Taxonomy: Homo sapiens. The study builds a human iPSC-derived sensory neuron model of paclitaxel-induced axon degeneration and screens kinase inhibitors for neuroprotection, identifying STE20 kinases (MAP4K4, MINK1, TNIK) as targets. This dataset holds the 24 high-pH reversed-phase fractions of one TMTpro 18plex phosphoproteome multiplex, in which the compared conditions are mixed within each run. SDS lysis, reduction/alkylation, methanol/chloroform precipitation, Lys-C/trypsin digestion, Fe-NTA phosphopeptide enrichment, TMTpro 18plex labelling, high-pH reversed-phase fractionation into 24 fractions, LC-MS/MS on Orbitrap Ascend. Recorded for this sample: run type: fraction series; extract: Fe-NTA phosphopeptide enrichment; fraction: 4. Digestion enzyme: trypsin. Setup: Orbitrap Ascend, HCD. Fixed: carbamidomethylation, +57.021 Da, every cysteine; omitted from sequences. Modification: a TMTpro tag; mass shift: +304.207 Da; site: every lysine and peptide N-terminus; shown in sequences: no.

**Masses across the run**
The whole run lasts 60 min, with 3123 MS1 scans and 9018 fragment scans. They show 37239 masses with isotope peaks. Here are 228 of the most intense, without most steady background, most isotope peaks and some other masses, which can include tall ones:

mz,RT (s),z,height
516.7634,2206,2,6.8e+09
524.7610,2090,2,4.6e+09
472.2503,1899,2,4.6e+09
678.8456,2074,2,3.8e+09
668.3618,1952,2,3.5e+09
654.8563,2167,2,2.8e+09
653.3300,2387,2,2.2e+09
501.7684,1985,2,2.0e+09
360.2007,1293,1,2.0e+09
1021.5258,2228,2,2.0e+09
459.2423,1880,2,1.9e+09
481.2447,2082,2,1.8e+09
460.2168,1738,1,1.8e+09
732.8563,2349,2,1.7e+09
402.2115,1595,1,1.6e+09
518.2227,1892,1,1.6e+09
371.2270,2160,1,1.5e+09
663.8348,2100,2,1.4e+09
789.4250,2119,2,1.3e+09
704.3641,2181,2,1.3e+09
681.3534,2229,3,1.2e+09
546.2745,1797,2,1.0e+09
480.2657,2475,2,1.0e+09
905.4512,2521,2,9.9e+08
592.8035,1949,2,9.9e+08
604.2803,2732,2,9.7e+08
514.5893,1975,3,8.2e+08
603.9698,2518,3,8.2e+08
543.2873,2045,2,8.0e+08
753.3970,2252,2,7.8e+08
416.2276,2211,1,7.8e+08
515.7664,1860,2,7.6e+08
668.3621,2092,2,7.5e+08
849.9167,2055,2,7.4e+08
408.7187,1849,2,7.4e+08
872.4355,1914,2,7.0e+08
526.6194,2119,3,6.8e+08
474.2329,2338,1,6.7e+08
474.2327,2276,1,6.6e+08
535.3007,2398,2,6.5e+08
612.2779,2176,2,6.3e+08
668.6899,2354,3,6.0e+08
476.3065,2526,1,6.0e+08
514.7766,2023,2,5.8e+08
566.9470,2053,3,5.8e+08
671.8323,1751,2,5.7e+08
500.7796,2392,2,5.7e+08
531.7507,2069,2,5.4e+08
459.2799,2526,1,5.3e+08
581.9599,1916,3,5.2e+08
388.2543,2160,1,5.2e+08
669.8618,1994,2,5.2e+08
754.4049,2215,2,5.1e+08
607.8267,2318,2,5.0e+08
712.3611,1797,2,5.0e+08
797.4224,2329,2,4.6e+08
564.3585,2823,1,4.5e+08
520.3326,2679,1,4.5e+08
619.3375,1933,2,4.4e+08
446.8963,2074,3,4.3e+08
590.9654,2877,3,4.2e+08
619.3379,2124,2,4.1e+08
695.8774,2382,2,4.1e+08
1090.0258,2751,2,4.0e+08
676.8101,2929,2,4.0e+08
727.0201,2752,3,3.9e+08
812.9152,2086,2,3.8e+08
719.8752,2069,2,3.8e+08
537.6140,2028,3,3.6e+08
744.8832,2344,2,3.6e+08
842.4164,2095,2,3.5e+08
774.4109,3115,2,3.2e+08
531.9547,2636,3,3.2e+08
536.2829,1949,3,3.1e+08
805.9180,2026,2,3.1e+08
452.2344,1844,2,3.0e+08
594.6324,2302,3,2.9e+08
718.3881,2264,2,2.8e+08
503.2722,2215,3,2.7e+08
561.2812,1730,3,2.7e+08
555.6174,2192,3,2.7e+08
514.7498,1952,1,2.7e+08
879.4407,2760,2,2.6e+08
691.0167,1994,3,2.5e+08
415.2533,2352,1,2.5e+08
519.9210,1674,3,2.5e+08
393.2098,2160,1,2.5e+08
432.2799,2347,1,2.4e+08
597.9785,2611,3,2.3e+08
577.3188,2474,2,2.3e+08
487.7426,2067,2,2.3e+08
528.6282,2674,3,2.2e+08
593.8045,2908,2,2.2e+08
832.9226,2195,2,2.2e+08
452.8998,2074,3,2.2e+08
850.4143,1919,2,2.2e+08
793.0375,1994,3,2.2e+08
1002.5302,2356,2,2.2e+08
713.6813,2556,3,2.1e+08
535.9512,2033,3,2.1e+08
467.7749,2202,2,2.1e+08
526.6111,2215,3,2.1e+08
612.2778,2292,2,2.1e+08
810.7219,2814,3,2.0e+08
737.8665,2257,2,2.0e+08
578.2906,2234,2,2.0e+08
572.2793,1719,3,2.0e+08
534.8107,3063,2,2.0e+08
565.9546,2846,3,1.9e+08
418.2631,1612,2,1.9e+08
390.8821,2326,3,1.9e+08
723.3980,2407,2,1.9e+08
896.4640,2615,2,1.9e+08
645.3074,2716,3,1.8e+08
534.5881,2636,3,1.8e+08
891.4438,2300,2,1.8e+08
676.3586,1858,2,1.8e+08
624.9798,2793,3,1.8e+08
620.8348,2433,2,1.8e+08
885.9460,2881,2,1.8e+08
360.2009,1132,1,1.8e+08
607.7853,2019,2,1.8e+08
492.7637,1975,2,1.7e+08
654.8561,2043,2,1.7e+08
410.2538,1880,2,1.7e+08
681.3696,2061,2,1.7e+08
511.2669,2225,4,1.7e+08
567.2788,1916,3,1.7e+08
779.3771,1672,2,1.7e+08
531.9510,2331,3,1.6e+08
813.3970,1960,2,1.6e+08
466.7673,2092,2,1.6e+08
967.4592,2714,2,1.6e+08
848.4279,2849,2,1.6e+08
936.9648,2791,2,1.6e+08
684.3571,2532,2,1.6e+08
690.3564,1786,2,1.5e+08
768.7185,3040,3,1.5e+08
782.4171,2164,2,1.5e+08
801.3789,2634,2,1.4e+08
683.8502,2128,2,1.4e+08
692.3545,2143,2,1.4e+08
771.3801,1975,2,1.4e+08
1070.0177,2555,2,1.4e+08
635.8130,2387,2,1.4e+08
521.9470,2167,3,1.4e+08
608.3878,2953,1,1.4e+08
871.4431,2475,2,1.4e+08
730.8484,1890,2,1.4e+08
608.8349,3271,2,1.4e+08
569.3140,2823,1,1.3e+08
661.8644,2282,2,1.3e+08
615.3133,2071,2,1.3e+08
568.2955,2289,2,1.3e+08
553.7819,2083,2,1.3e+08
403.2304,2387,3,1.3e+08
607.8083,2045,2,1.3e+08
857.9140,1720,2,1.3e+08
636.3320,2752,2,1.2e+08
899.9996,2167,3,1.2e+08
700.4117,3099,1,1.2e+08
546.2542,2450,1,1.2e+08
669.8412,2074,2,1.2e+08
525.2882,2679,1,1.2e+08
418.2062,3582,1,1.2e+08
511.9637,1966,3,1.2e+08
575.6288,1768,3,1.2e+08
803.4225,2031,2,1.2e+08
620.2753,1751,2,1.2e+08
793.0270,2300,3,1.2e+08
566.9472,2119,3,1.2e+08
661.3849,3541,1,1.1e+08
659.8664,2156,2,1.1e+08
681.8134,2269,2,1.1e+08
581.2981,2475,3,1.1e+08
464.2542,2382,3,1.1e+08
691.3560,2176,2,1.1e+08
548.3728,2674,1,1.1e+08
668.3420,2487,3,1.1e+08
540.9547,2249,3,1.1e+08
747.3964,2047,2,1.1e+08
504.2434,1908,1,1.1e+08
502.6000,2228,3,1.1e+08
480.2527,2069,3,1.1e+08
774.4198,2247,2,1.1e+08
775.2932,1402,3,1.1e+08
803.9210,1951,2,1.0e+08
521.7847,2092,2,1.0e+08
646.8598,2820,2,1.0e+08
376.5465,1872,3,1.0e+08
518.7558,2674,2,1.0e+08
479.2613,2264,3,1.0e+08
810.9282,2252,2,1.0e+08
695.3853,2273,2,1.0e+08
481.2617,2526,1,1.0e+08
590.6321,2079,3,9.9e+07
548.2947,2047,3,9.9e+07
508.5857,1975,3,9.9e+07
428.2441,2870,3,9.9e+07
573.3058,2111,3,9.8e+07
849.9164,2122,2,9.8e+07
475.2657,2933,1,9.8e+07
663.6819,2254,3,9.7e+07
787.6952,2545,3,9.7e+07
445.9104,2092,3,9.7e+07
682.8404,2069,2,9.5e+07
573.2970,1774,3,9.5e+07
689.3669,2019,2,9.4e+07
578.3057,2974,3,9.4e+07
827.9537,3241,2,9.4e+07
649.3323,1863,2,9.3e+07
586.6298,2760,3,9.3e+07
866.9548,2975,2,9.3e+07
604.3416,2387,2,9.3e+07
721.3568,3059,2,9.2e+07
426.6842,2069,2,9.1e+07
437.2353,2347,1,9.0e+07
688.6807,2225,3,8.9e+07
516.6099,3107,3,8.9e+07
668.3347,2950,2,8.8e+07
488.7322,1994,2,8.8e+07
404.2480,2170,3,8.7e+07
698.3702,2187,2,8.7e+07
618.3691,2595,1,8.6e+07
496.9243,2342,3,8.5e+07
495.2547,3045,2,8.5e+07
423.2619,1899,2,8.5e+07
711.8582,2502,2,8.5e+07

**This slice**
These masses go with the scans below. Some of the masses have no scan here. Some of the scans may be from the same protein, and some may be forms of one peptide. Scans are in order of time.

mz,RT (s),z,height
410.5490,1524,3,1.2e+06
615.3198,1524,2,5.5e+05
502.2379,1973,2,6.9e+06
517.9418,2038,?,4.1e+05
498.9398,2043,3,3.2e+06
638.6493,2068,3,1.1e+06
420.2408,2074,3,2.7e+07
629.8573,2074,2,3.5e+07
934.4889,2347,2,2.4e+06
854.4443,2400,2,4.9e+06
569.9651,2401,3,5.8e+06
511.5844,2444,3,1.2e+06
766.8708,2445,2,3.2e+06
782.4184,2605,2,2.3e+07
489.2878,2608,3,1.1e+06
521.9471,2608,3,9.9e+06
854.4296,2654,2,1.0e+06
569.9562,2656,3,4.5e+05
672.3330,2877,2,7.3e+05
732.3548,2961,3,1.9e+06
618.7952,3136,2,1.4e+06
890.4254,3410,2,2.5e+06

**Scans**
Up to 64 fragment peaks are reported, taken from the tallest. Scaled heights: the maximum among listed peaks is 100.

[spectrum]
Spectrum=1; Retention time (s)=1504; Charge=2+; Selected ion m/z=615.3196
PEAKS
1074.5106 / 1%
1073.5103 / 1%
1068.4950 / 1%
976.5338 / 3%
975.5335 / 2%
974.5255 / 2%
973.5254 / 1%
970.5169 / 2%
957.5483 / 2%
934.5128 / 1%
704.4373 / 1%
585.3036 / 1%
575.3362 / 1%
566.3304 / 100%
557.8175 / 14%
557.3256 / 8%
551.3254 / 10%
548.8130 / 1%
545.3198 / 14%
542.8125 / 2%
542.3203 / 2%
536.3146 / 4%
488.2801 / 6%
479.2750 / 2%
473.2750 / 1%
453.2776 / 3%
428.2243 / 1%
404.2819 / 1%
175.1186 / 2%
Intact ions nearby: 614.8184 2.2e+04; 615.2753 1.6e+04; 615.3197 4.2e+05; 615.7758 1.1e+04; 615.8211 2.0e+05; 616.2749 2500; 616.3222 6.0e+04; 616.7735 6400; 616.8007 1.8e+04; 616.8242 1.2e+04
Rank 1: VSGRPSS(+79.97)R
Confidence: 60%
Next best: VSGRPS(+79.97)SR [30%]
Positional isomers that this scan does not fully resolve.
From: Nuclear receptor corepressor 2 (NCOR2, Q9Y618)
Peak labels, assuming the first:
175.1186 y1+
404.2819 b1+
704.4373 b4+
428.2243 y4-H3PO4+
957.5483 b7-H3PO4+
479.2750 b7-H3PO4++
566.3304 parent-H3PO4++

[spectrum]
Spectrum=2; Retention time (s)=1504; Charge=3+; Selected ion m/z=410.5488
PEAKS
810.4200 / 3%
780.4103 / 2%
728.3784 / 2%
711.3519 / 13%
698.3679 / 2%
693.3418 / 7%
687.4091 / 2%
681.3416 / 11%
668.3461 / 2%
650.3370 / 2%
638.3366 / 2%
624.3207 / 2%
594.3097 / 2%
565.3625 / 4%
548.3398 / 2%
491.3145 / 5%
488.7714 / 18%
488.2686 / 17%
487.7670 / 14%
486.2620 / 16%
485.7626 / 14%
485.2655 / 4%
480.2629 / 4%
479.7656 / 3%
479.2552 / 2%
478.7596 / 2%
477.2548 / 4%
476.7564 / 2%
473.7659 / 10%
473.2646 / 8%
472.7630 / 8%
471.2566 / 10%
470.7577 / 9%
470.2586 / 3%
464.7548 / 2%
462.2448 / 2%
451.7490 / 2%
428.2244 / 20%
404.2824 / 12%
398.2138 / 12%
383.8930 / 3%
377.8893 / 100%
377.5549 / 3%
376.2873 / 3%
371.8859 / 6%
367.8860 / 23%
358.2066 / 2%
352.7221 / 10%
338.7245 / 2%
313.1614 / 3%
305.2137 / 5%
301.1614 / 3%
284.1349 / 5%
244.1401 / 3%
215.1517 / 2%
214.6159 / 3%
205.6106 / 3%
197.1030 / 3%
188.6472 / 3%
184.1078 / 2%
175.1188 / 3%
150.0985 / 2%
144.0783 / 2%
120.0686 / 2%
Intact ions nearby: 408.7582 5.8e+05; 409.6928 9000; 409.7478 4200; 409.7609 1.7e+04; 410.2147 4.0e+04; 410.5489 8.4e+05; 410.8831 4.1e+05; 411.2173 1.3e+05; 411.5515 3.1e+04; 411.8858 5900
Rank 1: VSGRPSS(+79.97)R
Confidence: 70%
Next best: VSGRPS(+79.97)SR [25%]
Positional isomers that this scan does not fully resolve.
From: Nuclear receptor corepressor 2 (NCOR2, Q9Y618)
Peak labels, assuming the first:
175.1188 y1+
404.2824 b1+
491.3145 b2+
548.3398 b3+
352.7221 b4++
244.1401 y2-H3PO4+
428.2244 y4-H3PO4+
214.6159 y4-H3PO4++
728.3784 y7-H3PO4+
687.4091 b4-NH3+
376.2873 a1+
377.8893 parent-H3PO4+++
301.1614 int SGR
398.2138 int SGRP
305.2137 intact tag

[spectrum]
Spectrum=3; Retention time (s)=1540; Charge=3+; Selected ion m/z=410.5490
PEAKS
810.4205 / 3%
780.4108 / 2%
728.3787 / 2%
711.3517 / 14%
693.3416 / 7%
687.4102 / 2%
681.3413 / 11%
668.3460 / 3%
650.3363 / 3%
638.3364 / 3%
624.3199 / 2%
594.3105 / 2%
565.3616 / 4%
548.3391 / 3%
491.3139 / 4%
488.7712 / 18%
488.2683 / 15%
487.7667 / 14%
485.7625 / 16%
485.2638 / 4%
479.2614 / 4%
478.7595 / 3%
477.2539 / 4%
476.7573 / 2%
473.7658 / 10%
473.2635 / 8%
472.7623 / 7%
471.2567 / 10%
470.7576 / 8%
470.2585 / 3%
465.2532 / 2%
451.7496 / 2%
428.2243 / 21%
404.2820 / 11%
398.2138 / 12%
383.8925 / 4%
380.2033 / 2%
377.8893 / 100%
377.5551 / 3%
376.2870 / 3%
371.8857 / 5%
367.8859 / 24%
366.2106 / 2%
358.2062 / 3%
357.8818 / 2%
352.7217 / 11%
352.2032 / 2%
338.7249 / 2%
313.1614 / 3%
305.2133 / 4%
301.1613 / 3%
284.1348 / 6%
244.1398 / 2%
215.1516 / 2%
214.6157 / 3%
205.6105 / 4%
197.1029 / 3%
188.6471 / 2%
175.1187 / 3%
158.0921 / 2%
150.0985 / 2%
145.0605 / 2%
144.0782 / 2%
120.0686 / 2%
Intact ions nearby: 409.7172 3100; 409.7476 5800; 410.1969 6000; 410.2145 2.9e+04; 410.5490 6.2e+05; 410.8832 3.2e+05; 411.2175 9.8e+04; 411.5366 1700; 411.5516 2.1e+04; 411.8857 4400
Rank 1: VSGRPSS(+79.97)R
Confidence: 75%
Next best: VSGRPS(+79.97)SR [25%]
Positional isomers that this scan does not fully resolve.
From: Nuclear receptor corepressor 2 (NCOR2, Q9Y618)
Peak labels, assuming the first:
175.1187 y1+
404.2820 b1+
491.3139 b2+
548.3391 b3+
352.7217 b4++
158.0921 y1-NH3+
244.1398 y2-H3PO4+
428.2243 y4-H3PO4+
214.6157 y4-H3PO4++
728.3787 y7-H3PO4+
687.4102 b4-NH3+
376.2870 a1+
377.8893 parent-H3PO4+++
301.1613 int SGR
398.2138 int SGRP
305.2133 intact tag

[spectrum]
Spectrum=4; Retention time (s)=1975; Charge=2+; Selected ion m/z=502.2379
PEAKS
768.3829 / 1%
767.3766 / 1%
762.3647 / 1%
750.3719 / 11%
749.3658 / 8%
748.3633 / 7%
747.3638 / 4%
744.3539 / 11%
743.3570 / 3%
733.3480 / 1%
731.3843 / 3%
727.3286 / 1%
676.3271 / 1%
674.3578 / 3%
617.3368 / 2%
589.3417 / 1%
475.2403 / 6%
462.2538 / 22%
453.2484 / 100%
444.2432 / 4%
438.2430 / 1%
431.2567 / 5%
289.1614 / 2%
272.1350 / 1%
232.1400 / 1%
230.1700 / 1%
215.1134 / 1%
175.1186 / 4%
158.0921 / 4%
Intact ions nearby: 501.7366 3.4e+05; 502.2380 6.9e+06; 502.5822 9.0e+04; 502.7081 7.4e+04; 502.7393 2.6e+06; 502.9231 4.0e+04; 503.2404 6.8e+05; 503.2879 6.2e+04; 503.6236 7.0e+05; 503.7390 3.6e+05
Rank 1: unknown

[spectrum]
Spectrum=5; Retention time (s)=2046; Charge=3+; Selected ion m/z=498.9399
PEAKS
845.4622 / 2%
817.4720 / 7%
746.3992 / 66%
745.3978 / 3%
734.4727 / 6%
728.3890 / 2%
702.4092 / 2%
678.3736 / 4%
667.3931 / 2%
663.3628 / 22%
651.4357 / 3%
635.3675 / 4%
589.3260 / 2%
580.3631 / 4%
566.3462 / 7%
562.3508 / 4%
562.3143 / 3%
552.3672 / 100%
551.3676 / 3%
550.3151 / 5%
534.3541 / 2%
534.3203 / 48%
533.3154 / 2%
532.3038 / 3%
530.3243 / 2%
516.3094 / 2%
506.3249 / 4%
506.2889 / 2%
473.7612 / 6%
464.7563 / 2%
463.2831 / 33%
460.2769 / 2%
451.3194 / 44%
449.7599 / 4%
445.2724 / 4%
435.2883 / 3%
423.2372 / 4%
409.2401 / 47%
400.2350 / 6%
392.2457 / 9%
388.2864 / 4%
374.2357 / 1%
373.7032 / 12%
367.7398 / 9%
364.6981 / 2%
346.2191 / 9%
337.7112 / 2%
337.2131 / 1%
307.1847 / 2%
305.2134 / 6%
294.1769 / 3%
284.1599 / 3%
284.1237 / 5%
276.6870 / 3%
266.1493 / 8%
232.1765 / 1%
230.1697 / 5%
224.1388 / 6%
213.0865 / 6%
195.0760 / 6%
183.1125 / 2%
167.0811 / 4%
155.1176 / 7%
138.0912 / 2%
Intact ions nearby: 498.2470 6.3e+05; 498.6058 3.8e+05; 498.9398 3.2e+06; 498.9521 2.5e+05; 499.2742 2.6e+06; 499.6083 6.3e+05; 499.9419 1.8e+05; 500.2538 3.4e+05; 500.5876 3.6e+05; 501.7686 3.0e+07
Rank 1: SAAET(+79.97)VTK
Confidence: 98%
From: 10 kDa heat shock protein, mitochondrial (HSPE1, P61604)
Peak labels:
451.3194 y1+
552.3672 y2+
276.6870 y2++
651.4357 y3+
392.2457 b1+
463.2831 b2+
534.3203 b3+
663.3628 b4+
534.3541 y2-H2O+
734.4727 y4-H3PO4+
367.7398 y4-H3PO4++
445.2724 b2-H2O+
516.3094 b3-H2O+
746.3992 b5-H3PO4+
845.4622 b6-H3PO4+
435.2883 a2+
506.3249 a3+
635.3675 a4+
305.2134 intact tag

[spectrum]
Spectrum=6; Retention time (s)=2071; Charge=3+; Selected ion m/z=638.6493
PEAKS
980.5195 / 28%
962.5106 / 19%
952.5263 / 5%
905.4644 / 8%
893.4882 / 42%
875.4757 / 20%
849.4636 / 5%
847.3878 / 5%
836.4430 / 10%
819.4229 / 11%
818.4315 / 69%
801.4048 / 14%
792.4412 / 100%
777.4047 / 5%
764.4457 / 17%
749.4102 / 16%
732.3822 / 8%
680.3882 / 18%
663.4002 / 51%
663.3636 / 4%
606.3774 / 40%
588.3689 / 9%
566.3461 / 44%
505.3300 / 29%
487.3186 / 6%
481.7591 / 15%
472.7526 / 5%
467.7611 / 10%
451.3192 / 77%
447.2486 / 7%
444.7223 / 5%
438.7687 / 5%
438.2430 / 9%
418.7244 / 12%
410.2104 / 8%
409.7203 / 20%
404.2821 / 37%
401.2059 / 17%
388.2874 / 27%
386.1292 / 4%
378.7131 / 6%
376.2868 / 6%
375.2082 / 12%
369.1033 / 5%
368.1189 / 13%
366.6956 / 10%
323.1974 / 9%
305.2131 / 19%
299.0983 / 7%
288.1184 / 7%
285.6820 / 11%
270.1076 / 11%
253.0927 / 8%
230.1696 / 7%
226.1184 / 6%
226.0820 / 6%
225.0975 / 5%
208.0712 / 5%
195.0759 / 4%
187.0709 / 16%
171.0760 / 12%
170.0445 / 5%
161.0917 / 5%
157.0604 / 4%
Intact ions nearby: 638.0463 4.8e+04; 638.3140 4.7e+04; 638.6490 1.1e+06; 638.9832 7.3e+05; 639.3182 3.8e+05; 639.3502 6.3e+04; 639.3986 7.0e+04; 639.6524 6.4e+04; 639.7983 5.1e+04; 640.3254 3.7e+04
Rank 1: VTTGETSSS(+79.97)NDK
Confidence: 99%
From: Membrane-associated guanylate kinase, WW and PDZ domain-containing protein 3 (MAGI3, Q5TCQ9)
Peak labels:
451.3192 y1+
566.3461 y2+
680.3882 y3+
847.3878 y4+
404.2821 b1+
505.3300 b2+
606.3774 b3+
663.4002 b4+
792.4412 b5+
893.4882 b6+
980.5195 b7+
663.3636 y3-NH3+
749.4102 y4-H3PO4+
375.2082 y4-H3PO4++
836.4430 y5-H3PO4+
418.7244 y5-H3PO4++
487.3186 b2-H2O+
588.3689 b3-H2O+
875.4757 b6-H2O+
962.5106 b7-H2O+
376.2868 a1+
764.4457 a5+
952.5263 a7+
187.0709 int GE
270.1076 int TGE-H2O
288.1184 int TGE
305.2131 intact tag

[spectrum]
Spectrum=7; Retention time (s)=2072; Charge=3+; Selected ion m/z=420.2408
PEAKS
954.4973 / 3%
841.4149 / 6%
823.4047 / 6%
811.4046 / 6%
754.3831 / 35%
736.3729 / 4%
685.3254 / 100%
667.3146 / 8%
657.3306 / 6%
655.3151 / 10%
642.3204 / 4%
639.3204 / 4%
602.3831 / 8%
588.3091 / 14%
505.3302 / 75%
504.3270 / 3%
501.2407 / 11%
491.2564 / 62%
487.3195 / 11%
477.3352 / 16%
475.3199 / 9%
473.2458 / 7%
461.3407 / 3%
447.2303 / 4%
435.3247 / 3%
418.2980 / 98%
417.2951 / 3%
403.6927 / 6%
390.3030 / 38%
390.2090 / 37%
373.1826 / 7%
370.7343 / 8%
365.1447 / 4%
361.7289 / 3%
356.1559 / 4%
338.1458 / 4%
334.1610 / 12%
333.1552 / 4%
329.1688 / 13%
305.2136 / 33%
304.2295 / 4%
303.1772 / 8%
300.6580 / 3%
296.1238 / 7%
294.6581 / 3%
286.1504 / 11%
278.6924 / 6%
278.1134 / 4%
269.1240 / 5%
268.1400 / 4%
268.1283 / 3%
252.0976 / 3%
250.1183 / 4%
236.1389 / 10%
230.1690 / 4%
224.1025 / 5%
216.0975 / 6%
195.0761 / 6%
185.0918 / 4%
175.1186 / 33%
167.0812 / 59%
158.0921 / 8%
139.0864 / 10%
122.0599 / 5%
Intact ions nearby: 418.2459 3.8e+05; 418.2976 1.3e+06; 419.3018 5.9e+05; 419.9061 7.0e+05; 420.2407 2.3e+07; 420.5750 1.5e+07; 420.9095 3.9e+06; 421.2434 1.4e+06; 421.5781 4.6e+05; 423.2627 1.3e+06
Rank 1: LSPS(-18.01)PTSQR
Confidence: 90%
From: Prelamin-A/C (LMNA, P02545)
Peak labels:
175.1186 y1+
303.1772 y2+
390.2090 y3+
491.2564 y4+
588.3091 y5+
294.6581 y5++
657.3306 y6+
329.1688 y6++
754.3831 y7+
841.4149 y8+
418.2980 b1+
505.3302 b2+
602.3831 b3+
158.0921 y1-NH3+
286.1504 y2-NH3+
373.1826 y3-NH3+
473.2458 y4-H2O+
639.3204 y6-H2O+
736.3729 y7-H2O+
823.4047 y8-H2O+
487.3195 b2-H2O+
390.3030 a1+
477.3352 a2+
139.0864 int PS(-18.01)-CO
167.0812 int PS(-18.01)
185.0918 int SP
216.0975 int SQ
250.1183 int S(-18.01)PT-H2O
268.1283 int S(-18.01)PT
305.2136 intact tag

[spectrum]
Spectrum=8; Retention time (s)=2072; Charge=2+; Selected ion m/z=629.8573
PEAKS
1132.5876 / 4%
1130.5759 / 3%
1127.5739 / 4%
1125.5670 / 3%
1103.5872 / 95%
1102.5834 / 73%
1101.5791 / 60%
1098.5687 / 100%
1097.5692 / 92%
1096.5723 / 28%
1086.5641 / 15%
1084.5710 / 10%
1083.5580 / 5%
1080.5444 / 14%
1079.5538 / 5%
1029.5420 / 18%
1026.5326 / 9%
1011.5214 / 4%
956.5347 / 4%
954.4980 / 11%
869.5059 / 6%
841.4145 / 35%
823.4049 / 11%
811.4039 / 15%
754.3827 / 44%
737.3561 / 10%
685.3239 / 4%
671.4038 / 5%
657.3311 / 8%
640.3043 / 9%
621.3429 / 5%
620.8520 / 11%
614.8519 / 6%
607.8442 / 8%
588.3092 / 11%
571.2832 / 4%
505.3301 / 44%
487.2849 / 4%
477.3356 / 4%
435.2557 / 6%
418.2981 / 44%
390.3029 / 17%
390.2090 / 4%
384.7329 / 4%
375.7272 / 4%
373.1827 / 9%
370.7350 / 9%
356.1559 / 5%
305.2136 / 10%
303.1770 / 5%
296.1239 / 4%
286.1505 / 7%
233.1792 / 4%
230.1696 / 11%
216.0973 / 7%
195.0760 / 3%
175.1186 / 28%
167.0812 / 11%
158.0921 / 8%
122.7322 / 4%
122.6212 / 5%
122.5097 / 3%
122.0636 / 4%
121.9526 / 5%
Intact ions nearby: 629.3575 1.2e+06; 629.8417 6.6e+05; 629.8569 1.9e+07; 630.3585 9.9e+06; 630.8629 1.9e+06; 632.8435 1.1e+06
Same neutral mass as scan 7, in a different charge state and at about the same time. Recurring here: scan 7's b2+, y1+, y2+, y3+, y5+, y6+, y7+ and y8+.
Rank 1: LSPS(-18.01)PTSQR
Confidence: 90%
From: Prelamin-A/C (LMNA, P02545)
Peak labels:
175.1186 y1+
303.1770 y2+
390.2090 y3+
588.3092 y5+
657.3311 y6+
754.3827 y7+
841.4145 y8+
418.2981 b1+
505.3301 b2+
671.4038 b4+
869.5059 b6+
956.5347 b7+
158.0921 y1-NH3+
286.1505 y2-NH3+
373.1827 y3-NH3+
571.2832 y5-NH3+
640.3043 y6-NH3+
737.3561 y7-NH3+
823.4049 y8-H2O+
390.3029 a1+
477.3356 a2+
620.8520 parent-H2O++
621.3429 parent-NH3++
305.2136 intact tag

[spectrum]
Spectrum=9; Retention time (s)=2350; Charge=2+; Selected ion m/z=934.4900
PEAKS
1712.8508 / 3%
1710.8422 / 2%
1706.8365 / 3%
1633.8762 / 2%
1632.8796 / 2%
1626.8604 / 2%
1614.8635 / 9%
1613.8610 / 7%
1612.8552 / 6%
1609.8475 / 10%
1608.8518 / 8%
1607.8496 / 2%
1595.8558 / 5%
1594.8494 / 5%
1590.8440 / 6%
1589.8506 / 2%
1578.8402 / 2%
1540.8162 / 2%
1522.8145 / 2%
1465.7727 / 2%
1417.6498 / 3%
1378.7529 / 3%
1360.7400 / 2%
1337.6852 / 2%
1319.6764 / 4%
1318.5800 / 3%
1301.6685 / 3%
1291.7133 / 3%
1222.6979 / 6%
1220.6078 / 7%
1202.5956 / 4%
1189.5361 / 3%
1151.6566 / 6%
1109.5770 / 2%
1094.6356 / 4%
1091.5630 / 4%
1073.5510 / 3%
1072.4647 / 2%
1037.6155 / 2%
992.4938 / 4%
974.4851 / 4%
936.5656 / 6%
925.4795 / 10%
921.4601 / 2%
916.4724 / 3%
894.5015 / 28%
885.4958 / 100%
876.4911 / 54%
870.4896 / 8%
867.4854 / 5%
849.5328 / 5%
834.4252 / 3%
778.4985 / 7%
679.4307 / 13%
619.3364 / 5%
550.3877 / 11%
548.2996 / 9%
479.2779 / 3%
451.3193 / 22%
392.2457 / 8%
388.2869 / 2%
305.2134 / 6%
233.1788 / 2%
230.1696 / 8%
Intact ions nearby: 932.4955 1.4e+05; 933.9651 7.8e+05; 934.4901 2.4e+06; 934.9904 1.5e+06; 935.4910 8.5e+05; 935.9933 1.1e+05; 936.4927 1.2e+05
Rank 1: SSS(+79.97)AGGTSAVEVK
Confidence: 98%
From: DNA-binding protein RFX7 (RFX7, Q2KHR2)
Peak labels:
451.3193 y1+
550.3877 y2+
679.4307 y3+
778.4985 y4+
849.5328 y5+
936.5656 y6+
1037.6155 y7+
1094.6356 y8+
1151.6566 y9+
1222.6979 y10+
392.2457 b1+
479.2779 b2+
1189.5361 b10+
1318.5800 b11+
1417.6498 b12+
1291.7133 y11-H3PO4+
1378.7529 y12-H3PO4+
548.2996 b3-H3PO4+
619.3364 b4-H3PO4+
834.4252 b7-H3PO4+
921.4601 b8-H3PO4+
992.4938 b9-H3PO4+
1072.4647 b9-H2O+
1091.5630 b10-H3PO4+
1220.6078 b11-H3PO4+
1319.6764 b12-H3PO4+
885.4958 parent-H3PO4++
925.4795 parent-H2O++
305.2134 intact tag

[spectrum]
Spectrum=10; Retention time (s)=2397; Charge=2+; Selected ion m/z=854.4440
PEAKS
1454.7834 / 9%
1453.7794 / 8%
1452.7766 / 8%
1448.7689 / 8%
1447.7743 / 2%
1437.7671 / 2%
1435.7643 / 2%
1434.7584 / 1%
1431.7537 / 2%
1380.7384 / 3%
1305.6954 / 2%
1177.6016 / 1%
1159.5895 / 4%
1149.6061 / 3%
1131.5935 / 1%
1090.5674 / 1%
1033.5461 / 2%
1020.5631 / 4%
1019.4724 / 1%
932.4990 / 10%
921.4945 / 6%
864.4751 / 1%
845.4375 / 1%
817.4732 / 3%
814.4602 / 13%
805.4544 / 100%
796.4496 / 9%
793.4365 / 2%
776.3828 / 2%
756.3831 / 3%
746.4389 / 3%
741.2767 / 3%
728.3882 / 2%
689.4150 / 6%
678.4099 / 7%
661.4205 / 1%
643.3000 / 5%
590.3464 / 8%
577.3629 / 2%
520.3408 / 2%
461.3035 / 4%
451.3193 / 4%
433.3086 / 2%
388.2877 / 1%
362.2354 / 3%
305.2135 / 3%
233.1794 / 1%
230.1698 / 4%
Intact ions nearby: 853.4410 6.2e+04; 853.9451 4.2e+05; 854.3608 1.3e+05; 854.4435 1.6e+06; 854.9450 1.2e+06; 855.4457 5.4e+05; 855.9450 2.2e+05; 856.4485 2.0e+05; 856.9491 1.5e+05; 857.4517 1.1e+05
Rank 1: GVEVGADTGS(+79.97)K
Confidence: 99%
From: Chromodomain-helicase-DNA-binding protein 7 (CHD7, Q9P2D1)
Peak labels:
451.3193 y1+
776.3828 y4+
1019.4724 y7+
362.2354 b1+
461.3035 b2+
590.3464 b3+
689.4150 b4+
746.4389 b5+
817.4732 b6+
932.4990 b7+
1033.5461 b8+
1090.5674 b9+
520.3408 y2-H3PO4+
577.3629 y3-H3PO4+
678.4099 y4-H3PO4+
793.4365 y5-H3PO4+
864.4751 y6-H3PO4+
921.4945 y7-H3PO4+
1020.5631 y8-H3PO4+
1149.6061 y9-H3PO4+
1159.5895 b10-H3PO4+
433.3086 a2+
661.4205 a4+
805.4544 parent-H3PO4++
845.4375 parent-H2O++
305.2135 intact tag

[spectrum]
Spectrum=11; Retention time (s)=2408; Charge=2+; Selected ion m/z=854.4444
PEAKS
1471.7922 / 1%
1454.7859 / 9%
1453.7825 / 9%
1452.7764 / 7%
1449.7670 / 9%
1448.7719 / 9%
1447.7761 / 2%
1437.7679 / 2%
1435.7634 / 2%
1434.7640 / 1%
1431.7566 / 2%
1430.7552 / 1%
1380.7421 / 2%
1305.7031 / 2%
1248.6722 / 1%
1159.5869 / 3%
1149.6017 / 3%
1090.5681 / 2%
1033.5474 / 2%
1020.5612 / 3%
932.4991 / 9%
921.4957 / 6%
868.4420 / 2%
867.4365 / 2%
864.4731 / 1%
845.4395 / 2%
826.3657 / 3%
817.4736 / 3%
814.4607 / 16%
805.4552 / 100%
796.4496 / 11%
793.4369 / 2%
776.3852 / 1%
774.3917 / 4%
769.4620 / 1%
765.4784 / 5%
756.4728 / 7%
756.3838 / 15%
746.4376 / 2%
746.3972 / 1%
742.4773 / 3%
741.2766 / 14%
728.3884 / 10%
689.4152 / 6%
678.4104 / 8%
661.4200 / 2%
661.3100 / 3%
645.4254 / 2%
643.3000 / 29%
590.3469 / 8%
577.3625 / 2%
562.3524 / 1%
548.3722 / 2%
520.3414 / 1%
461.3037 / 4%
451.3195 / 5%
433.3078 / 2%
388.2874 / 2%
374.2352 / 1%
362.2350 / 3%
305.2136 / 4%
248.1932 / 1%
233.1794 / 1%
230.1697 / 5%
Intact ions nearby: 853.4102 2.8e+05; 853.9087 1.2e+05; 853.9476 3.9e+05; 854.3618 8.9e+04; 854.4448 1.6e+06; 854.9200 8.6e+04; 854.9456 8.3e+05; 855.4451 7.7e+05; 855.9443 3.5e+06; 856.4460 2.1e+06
The same precursor as scan 10 and at about the same time. Shared peaks include scan 10's b4+, b5+, b6+, b7+, b8+, b9+, y1+ and y4+.
Rank 1: GVEVGADTGS(+79.97)K
Confidence: 99%
From: Chromodomain-helicase-DNA-binding protein 7 (CHD7, Q9P2D1)
Peak labels:
451.3195 y1+
776.3852 y4+
362.2350 b1+
461.3037 b2+
590.3469 b3+
689.4152 b4+
746.4376 b5+
817.4736 b6+
932.4991 b7+
1033.5474 b8+
1090.5681 b9+
520.3414 y2-H3PO4+
577.3625 y3-H3PO4+
678.4104 y4-H3PO4+
793.4369 y5-H3PO4+
864.4731 y6-H3PO4+
921.4957 y7-H3PO4+
1020.5612 y8-H3PO4+
1149.6017 y9-H3PO4+
1248.6722 y10-H3PO4+
1159.5869 b10-H3PO4+
433.3078 a2+
562.3524 a3+
661.4200 a4+
805.4552 parent-H3PO4++
845.4395 parent-H2O++
305.2136 intact tag

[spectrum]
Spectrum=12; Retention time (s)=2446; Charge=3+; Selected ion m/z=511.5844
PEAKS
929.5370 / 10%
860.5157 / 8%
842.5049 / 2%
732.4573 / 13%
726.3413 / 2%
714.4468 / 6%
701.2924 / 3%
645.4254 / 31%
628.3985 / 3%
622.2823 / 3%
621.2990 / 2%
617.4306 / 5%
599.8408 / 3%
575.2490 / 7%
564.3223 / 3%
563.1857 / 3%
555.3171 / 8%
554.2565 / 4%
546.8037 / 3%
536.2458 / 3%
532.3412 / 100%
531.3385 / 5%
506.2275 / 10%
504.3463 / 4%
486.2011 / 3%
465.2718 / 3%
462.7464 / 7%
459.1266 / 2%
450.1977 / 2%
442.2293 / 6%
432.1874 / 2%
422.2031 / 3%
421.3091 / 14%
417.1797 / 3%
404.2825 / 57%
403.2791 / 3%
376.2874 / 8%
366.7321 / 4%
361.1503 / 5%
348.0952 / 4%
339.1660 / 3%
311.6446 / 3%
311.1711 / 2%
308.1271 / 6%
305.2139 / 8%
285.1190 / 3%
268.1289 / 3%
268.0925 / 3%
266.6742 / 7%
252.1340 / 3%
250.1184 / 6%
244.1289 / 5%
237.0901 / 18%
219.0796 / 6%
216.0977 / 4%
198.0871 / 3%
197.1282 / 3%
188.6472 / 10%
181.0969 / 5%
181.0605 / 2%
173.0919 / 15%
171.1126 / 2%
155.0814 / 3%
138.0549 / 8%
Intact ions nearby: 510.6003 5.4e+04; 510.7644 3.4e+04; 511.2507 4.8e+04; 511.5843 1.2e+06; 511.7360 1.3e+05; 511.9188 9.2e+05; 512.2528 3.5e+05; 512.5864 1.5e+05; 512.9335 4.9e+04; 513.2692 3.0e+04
Rank 1: VQISQS(+79.97)PTAM(+15.99)A
Confidence: 99%
From: Ephrin type-B receptor 1 (EPHB1, P54762)
Peak labels:
237.0901 y2+
308.1271 y3+
506.2275 y5+
404.2825 b1+
532.3412 b2+
645.4254 b3+
732.4573 b4+
860.5157 b5+
173.0919 y2-CH4SO+
219.0796 y2-H2O+
244.1289 y3-CH4SO+
442.2293 y5-CH4SO+
575.2490 y6-H3PO4+
628.3985 b3-NH3+
714.4468 b4-H2O+
842.5049 b5-H2O+
929.5370 b6-H3PO4+
376.2874 a1+
504.3463 a2+
617.4306 a3+
198.0871 int SQ-H2O
216.0977 int SQ
417.1797 int PTAM(+15.99)
305.2139 intact tag

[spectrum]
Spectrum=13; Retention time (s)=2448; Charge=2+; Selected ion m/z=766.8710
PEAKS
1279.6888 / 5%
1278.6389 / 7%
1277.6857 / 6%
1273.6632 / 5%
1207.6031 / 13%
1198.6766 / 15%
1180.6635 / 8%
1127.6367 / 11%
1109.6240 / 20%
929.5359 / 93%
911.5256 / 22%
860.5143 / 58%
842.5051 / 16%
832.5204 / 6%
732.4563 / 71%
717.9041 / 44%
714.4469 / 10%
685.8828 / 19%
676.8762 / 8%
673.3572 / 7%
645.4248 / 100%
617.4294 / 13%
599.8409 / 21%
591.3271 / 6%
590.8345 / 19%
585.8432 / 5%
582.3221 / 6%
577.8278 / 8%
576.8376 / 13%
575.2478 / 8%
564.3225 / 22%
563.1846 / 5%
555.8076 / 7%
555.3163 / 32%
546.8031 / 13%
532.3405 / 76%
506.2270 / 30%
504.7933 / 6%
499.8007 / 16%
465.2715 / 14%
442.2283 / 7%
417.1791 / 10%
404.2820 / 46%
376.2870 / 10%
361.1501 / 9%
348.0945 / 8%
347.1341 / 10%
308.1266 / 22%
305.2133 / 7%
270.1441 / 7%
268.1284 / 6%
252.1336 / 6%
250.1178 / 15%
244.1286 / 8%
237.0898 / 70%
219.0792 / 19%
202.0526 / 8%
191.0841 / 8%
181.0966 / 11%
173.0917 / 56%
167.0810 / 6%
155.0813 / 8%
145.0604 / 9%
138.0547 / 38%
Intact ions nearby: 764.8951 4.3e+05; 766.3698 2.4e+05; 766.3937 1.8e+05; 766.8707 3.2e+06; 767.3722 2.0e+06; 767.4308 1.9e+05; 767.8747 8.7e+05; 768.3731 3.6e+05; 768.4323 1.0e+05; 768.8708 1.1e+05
Same neutral mass as scan 12, at another charge and at about the same time. Recurring here: that scan's b1+, b2+, b3+, b4+, b5+, y2+, y3+ and y5+.
Rank 1: VQISQS(+79.97)PTAM(+15.99)A
Confidence: 99%
From: Ephrin type-B receptor 1 (EPHB1, P54762)
Peak labels:
237.0898 y2+
308.1266 y3+
506.2270 y5+
404.2820 b1+
532.3405 b2+
645.4248 b3+
732.4563 b4+
860.5143 b5+
173.0917 y2-CH4SO+
219.0792 y2-H2O+
244.1286 y3-CH4SO+
442.2283 y5-CH4SO+
575.2478 y6-H3PO4+
714.4469 b4-H2O+
842.5051 b5-H2O+
929.5359 b6-H3PO4+
1127.6367 b8-H3PO4+
1207.6031 b8-H2O+
1198.6766 b9-H3PO4+
1278.6389 b9-H2O+
376.2870 a1+
617.4294 a3+
832.5204 a5+
252.1336 int PTA-H2O
270.1441 int PTA
417.1791 int PTAM(+15.99)
305.2133 intact tag

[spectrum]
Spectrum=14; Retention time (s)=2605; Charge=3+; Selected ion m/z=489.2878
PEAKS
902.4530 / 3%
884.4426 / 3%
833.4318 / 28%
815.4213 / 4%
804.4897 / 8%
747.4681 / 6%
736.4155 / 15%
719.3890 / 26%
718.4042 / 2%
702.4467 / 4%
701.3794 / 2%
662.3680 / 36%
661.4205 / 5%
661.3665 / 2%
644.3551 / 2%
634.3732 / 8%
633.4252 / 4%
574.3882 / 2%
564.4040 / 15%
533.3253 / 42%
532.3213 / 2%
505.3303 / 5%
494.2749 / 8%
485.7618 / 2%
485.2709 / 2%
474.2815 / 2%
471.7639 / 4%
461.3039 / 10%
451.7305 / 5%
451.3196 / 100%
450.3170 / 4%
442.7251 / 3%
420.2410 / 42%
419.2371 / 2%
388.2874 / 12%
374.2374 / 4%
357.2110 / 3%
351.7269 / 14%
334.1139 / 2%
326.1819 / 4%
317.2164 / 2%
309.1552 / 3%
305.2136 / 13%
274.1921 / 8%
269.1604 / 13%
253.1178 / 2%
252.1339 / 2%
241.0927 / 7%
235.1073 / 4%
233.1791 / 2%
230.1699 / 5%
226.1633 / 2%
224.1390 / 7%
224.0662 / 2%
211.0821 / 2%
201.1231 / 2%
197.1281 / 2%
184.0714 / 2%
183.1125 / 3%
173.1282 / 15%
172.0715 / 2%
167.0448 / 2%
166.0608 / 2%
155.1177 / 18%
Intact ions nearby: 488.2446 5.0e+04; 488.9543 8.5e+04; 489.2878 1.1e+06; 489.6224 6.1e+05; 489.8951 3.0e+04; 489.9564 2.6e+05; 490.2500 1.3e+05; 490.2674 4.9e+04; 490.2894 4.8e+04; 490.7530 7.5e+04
Rank 1: DLEGNS(-18.01)LK
Confidence: 90%
From: Protocadherin-19 (PCDH19, Q8TAB3)
Peak labels:
451.3196 y1+
226.1633 y1++
564.4040 y2+
633.4252 y3+
317.2164 y3++
747.4681 y4+
374.2374 y4++
804.4897 y5+
420.2410 b1+
533.3253 b2+
662.3680 b3+
719.3890 b4+
833.4318 b5+
902.4530 b6+
274.1921 y2-NH3++
644.3551 b3-H2O+
701.3794 b4-H2O+
815.4213 b5-H2O+
884.4426 b6-H2O+
505.3303 a2+
634.3732 a3+
155.1177 int S(-18.01)L-CO
166.0608 int NS(-18.01)-H2O
172.0715 int GN
183.1125 int S(-18.01)L
184.0714 int NS(-18.01)
241.0927 int GNS(-18.01)
305.2136 intact tag

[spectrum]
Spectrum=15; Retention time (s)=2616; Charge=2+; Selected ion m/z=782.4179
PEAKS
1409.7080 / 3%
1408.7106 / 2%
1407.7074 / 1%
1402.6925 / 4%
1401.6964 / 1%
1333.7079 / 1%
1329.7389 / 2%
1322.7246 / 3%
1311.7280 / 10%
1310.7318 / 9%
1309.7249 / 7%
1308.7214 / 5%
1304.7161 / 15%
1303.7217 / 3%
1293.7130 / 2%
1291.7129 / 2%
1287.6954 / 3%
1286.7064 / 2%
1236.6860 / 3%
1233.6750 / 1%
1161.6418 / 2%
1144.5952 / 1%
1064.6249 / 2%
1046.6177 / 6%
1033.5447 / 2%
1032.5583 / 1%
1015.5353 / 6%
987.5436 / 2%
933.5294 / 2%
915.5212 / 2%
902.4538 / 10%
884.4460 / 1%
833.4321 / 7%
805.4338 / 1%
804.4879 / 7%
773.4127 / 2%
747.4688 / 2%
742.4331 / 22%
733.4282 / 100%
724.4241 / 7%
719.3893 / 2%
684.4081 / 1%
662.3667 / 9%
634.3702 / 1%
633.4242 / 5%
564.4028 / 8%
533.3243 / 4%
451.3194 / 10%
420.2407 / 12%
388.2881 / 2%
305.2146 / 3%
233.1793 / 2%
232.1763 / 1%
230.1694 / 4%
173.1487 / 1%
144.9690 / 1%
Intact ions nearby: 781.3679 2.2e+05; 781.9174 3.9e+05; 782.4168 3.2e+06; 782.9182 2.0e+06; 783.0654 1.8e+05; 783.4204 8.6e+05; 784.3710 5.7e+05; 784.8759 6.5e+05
Against scan 14, the neutral mass is about 97.98 Da heavier. Shared peaks include that scan's b1+, b2+, b3+, b4+, b5+, y1+ and y2+.
Rank 1: DLEGNS(+79.97)LK
Confidence: 99%
From: Protocadherin-19 (PCDH19, Q8TAB3)
Peak labels:
451.3194 y1+
564.4028 y2+
1144.5952 y7+
420.2407 b1+
533.3243 b2+
662.3667 b3+
719.3893 b4+
833.4321 b5+
633.4242 y3-H3PO4+
747.4688 y4-H3PO4+
804.4879 y5-H3PO4+
933.5294 y6-H3PO4+
1046.6177 y7-H3PO4+
1015.5353 b7-H3PO4+
634.3702 a3+
805.4338 a5+
733.4282 parent-H3PO4++
773.4127 parent-H2O++
305.2146 intact tag

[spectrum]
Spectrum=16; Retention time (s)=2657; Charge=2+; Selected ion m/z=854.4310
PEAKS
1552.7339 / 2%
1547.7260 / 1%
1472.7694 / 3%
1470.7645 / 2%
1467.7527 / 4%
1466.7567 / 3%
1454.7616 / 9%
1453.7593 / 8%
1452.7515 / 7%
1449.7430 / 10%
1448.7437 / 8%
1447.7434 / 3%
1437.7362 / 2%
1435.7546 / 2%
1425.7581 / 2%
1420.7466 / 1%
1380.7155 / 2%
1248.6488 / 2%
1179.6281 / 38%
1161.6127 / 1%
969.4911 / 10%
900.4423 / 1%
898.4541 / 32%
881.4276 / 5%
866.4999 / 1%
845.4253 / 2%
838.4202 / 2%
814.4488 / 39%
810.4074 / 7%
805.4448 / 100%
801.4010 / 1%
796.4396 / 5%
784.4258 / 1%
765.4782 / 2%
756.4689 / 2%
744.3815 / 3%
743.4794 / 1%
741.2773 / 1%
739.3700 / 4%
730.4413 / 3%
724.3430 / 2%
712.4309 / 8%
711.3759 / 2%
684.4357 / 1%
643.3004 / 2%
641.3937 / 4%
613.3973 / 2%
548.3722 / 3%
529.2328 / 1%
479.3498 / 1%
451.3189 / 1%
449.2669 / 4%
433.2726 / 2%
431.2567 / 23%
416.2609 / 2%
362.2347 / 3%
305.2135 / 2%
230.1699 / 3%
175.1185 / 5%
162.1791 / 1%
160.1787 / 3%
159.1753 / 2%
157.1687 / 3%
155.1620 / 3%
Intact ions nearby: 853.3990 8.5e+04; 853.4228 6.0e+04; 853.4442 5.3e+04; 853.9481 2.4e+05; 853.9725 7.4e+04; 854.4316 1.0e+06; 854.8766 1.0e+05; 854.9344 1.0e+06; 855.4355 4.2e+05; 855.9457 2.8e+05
Rank 1: GS(+79.97)PLAPGPACGALR
Confidence: 99%
From: Isoform 6 of Spermatogenesis-associated protein 13 (SPATA13, Q96N96-6)
Peak labels:
175.1185 y1+
416.2609 y4+
744.3815 y7+
801.4010 y8+
898.4541 y9+
969.4911 y10+
1179.6281 y12+
362.2347 b1+
529.2328 b2+
739.3700 b4+
810.4074 b5+
881.4276 y9-NH3+
1248.6488 y13-H3PO4+
431.2567 b2-H3PO4+
641.3937 b4-H3PO4+
712.4309 b5-H3PO4+
866.4999 b7-H3PO4+
1435.7546 b13-H3PO4+
711.3759 a4+
805.4448 parent-H3PO4++
845.4253 parent-H2O++
305.2135 intact tag

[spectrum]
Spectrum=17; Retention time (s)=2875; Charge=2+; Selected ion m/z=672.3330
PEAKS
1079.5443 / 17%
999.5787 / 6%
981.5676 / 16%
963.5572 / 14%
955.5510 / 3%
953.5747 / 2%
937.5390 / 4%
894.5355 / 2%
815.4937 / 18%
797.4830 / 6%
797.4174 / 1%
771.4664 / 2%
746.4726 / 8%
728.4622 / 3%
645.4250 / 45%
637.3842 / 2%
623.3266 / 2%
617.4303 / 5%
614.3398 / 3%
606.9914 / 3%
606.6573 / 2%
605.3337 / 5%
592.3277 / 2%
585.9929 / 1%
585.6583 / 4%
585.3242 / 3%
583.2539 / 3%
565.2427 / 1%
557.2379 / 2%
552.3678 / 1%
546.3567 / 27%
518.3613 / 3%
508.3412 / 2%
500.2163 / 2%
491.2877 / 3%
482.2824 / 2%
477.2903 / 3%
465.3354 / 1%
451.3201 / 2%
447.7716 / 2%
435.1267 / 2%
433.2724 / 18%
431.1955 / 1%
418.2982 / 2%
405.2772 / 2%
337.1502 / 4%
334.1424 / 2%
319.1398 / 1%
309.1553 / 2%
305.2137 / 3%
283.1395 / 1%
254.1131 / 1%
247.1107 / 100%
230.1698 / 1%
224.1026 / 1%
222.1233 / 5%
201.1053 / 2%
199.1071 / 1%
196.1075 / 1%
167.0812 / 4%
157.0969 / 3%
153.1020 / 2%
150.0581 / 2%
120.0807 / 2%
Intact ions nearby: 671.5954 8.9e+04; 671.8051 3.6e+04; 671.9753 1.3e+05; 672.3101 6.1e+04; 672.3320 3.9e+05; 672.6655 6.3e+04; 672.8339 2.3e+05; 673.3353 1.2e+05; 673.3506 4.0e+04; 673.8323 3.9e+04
Rank 1: QLVTS(+79.97)PSPM
Confidence: 99%
From: DNA-binding protein RFX7 (RFX7, Q2KHR2)
Peak labels:
150.0581 y1+
247.1107 y2+
334.1424 y3+
431.1955 y4+
433.2724 b1+
546.3567 b2+
645.4250 b3+
746.4726 b4+
500.2163 y5-H3PO4+
728.4622 b4-H2O+
815.4937 b5-H3PO4+
999.5787 b7-H3PO4+
1079.5443 b7-H2O+
405.2772 a1+
518.3613 a2+
617.4303 a3+
305.2137 intact tag

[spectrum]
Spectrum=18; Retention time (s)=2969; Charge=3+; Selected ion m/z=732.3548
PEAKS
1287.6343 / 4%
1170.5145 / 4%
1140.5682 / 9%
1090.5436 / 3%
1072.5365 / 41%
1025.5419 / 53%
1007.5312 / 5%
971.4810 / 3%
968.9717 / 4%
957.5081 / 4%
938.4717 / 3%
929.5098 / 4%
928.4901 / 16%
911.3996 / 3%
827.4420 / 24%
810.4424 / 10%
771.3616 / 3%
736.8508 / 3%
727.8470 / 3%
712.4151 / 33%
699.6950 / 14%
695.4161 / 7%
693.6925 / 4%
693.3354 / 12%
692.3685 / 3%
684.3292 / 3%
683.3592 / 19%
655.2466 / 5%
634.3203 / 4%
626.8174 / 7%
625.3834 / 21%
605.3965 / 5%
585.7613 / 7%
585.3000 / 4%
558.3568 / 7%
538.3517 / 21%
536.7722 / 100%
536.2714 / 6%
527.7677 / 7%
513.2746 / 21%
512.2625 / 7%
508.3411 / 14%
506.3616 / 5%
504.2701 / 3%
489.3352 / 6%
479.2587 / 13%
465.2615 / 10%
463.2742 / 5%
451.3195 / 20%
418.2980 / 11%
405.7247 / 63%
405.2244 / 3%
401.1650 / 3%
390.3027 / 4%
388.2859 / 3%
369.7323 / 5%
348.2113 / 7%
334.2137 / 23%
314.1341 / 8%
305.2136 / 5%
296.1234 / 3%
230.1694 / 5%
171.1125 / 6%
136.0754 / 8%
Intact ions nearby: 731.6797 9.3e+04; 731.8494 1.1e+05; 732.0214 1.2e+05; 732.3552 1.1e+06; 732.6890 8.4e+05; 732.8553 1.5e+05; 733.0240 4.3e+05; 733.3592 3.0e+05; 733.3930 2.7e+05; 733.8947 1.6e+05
Rank 1: IAS(+79.97)HDFDPTDSSSK
Confidence: 99%
From: Rho guanine nucleotide exchange factor 12 (ARHGEF12, Q9NZN5)
Peak labels:
451.3195 y1+
538.3517 y2+
625.3834 y3+
712.4151 y4+
827.4420 y5+
928.4901 y6+
1025.5419 y7+
513.2746 y7++
1140.5682 y8+
1287.6343 y9+
418.2980 b1+
489.3352 b2+
1170.5145 b7+
585.7613 b7++
1007.5312 y7-H2O+
504.2701 y7-H2O++
558.3568 b3-H3PO4+
695.4161 b4-H3PO4+
348.2113 b4-H3PO4++
810.4424 b5-H3PO4+
405.7247 b5-H3PO4++
957.5081 b6-H3PO4+
479.2587 b6-H3PO4++
1072.5365 b7-H3PO4+
536.7722 b7-H3PO4++
585.3000 b8-H3PO4++
693.3354 b10-H3PO4++
736.8508 b11-H3PO4++
390.3027 a1+
699.6950 parent-H3PO4+++
296.1234 int DPT-H2O
314.1341 int DPT
401.1650 int PTDS
305.2136 intact tag

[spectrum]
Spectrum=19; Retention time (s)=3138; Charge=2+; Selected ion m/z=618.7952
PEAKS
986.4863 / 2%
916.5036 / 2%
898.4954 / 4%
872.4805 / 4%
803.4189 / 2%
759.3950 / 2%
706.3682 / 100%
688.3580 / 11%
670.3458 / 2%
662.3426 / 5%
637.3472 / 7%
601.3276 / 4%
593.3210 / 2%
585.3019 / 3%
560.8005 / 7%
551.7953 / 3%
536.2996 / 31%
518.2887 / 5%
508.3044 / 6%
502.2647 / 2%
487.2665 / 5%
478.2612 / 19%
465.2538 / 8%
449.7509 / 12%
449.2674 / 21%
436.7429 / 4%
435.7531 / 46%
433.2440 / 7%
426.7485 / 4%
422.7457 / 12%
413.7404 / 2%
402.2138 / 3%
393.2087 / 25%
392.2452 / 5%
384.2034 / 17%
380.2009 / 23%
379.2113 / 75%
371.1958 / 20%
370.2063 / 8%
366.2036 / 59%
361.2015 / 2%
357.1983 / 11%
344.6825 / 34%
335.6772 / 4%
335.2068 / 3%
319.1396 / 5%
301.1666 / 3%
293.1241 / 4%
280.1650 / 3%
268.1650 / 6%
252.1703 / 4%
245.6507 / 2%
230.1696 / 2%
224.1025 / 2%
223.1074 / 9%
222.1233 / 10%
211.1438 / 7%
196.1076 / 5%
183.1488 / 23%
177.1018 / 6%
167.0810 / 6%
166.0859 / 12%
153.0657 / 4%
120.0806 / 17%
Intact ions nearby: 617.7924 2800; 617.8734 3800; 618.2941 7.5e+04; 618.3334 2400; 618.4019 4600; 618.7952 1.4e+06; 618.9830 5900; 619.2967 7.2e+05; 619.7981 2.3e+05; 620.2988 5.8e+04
Rank 1: unknown

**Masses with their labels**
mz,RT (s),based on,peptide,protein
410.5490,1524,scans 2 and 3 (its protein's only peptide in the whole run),VSGRPSS(+79.97)R (site uncertain),NCOR2 (rests on one peptide)
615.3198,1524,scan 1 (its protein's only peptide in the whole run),VSGRPSS(+79.97)R (site uncertain),NCOR2 (rests on one peptide)
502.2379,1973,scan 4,not assigned,-
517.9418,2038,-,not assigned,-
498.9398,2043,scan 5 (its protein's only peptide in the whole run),SAAET(+79.97)VTK,HSPE1 (rests on one peptide)
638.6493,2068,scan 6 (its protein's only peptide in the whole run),VTTGETSSS(+79.97)NDK,MAGI3 (rests on one peptide)
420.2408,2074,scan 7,LSPS(-18.01)PTSQR,LMNA
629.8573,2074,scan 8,LSPS(-18.01)PTSQR,LMNA
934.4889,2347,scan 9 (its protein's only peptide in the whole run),SSS(+79.97)AGGTSAVEVK,RFX7 (rests on one peptide)
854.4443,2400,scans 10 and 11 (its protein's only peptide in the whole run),GVEVGADTGS(+79.97)K,CHD7 (rests on one peptide)
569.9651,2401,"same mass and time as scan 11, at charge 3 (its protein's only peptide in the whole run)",GVEVGADTGS(+79.97)K,CHD7 (rests on one peptide)
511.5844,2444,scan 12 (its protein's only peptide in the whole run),VQISQS(+79.97)PTAM(+15.99)A,EPHB1 (rests on one peptide)
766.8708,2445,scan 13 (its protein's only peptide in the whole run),VQISQS(+79.97)PTAM(+15.99)A,EPHB1 (rests on one peptide)
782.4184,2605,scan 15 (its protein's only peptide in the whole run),DLEGNS(+79.97)LK,PCDH19 (rests on one peptide)
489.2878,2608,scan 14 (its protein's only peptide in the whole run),DLEGNS(-18.01)LK,PCDH19 (rests on one peptide)
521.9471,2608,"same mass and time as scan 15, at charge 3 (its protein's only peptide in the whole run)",DLEGNS(+79.97)LK,PCDH19 (rests on one peptide)
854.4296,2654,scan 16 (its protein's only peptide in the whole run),GS(+79.97)PLAPGPACGALR,SPATA13 (rests on one peptide)
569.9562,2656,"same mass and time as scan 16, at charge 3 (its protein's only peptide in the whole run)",GS(+79.97)PLAPGPACGALR,SPATA13 (rests on one peptide)
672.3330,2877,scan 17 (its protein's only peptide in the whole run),QLVTS(+79.97)PSPM,RFX7 (rests on one peptide)
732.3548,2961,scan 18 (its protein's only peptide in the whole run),IAS(+79.97)HDFDPTDSSSK,ARHGEF12 (rests on one peptide)
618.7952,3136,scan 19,not assigned,-
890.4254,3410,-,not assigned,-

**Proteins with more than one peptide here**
- Scans 9 and 17: 2 peptides of DNA-binding protein RFX7 (RFX7, Q2KHR2). These scans cover residues 375-383 and 526-538 of its 1460 residues.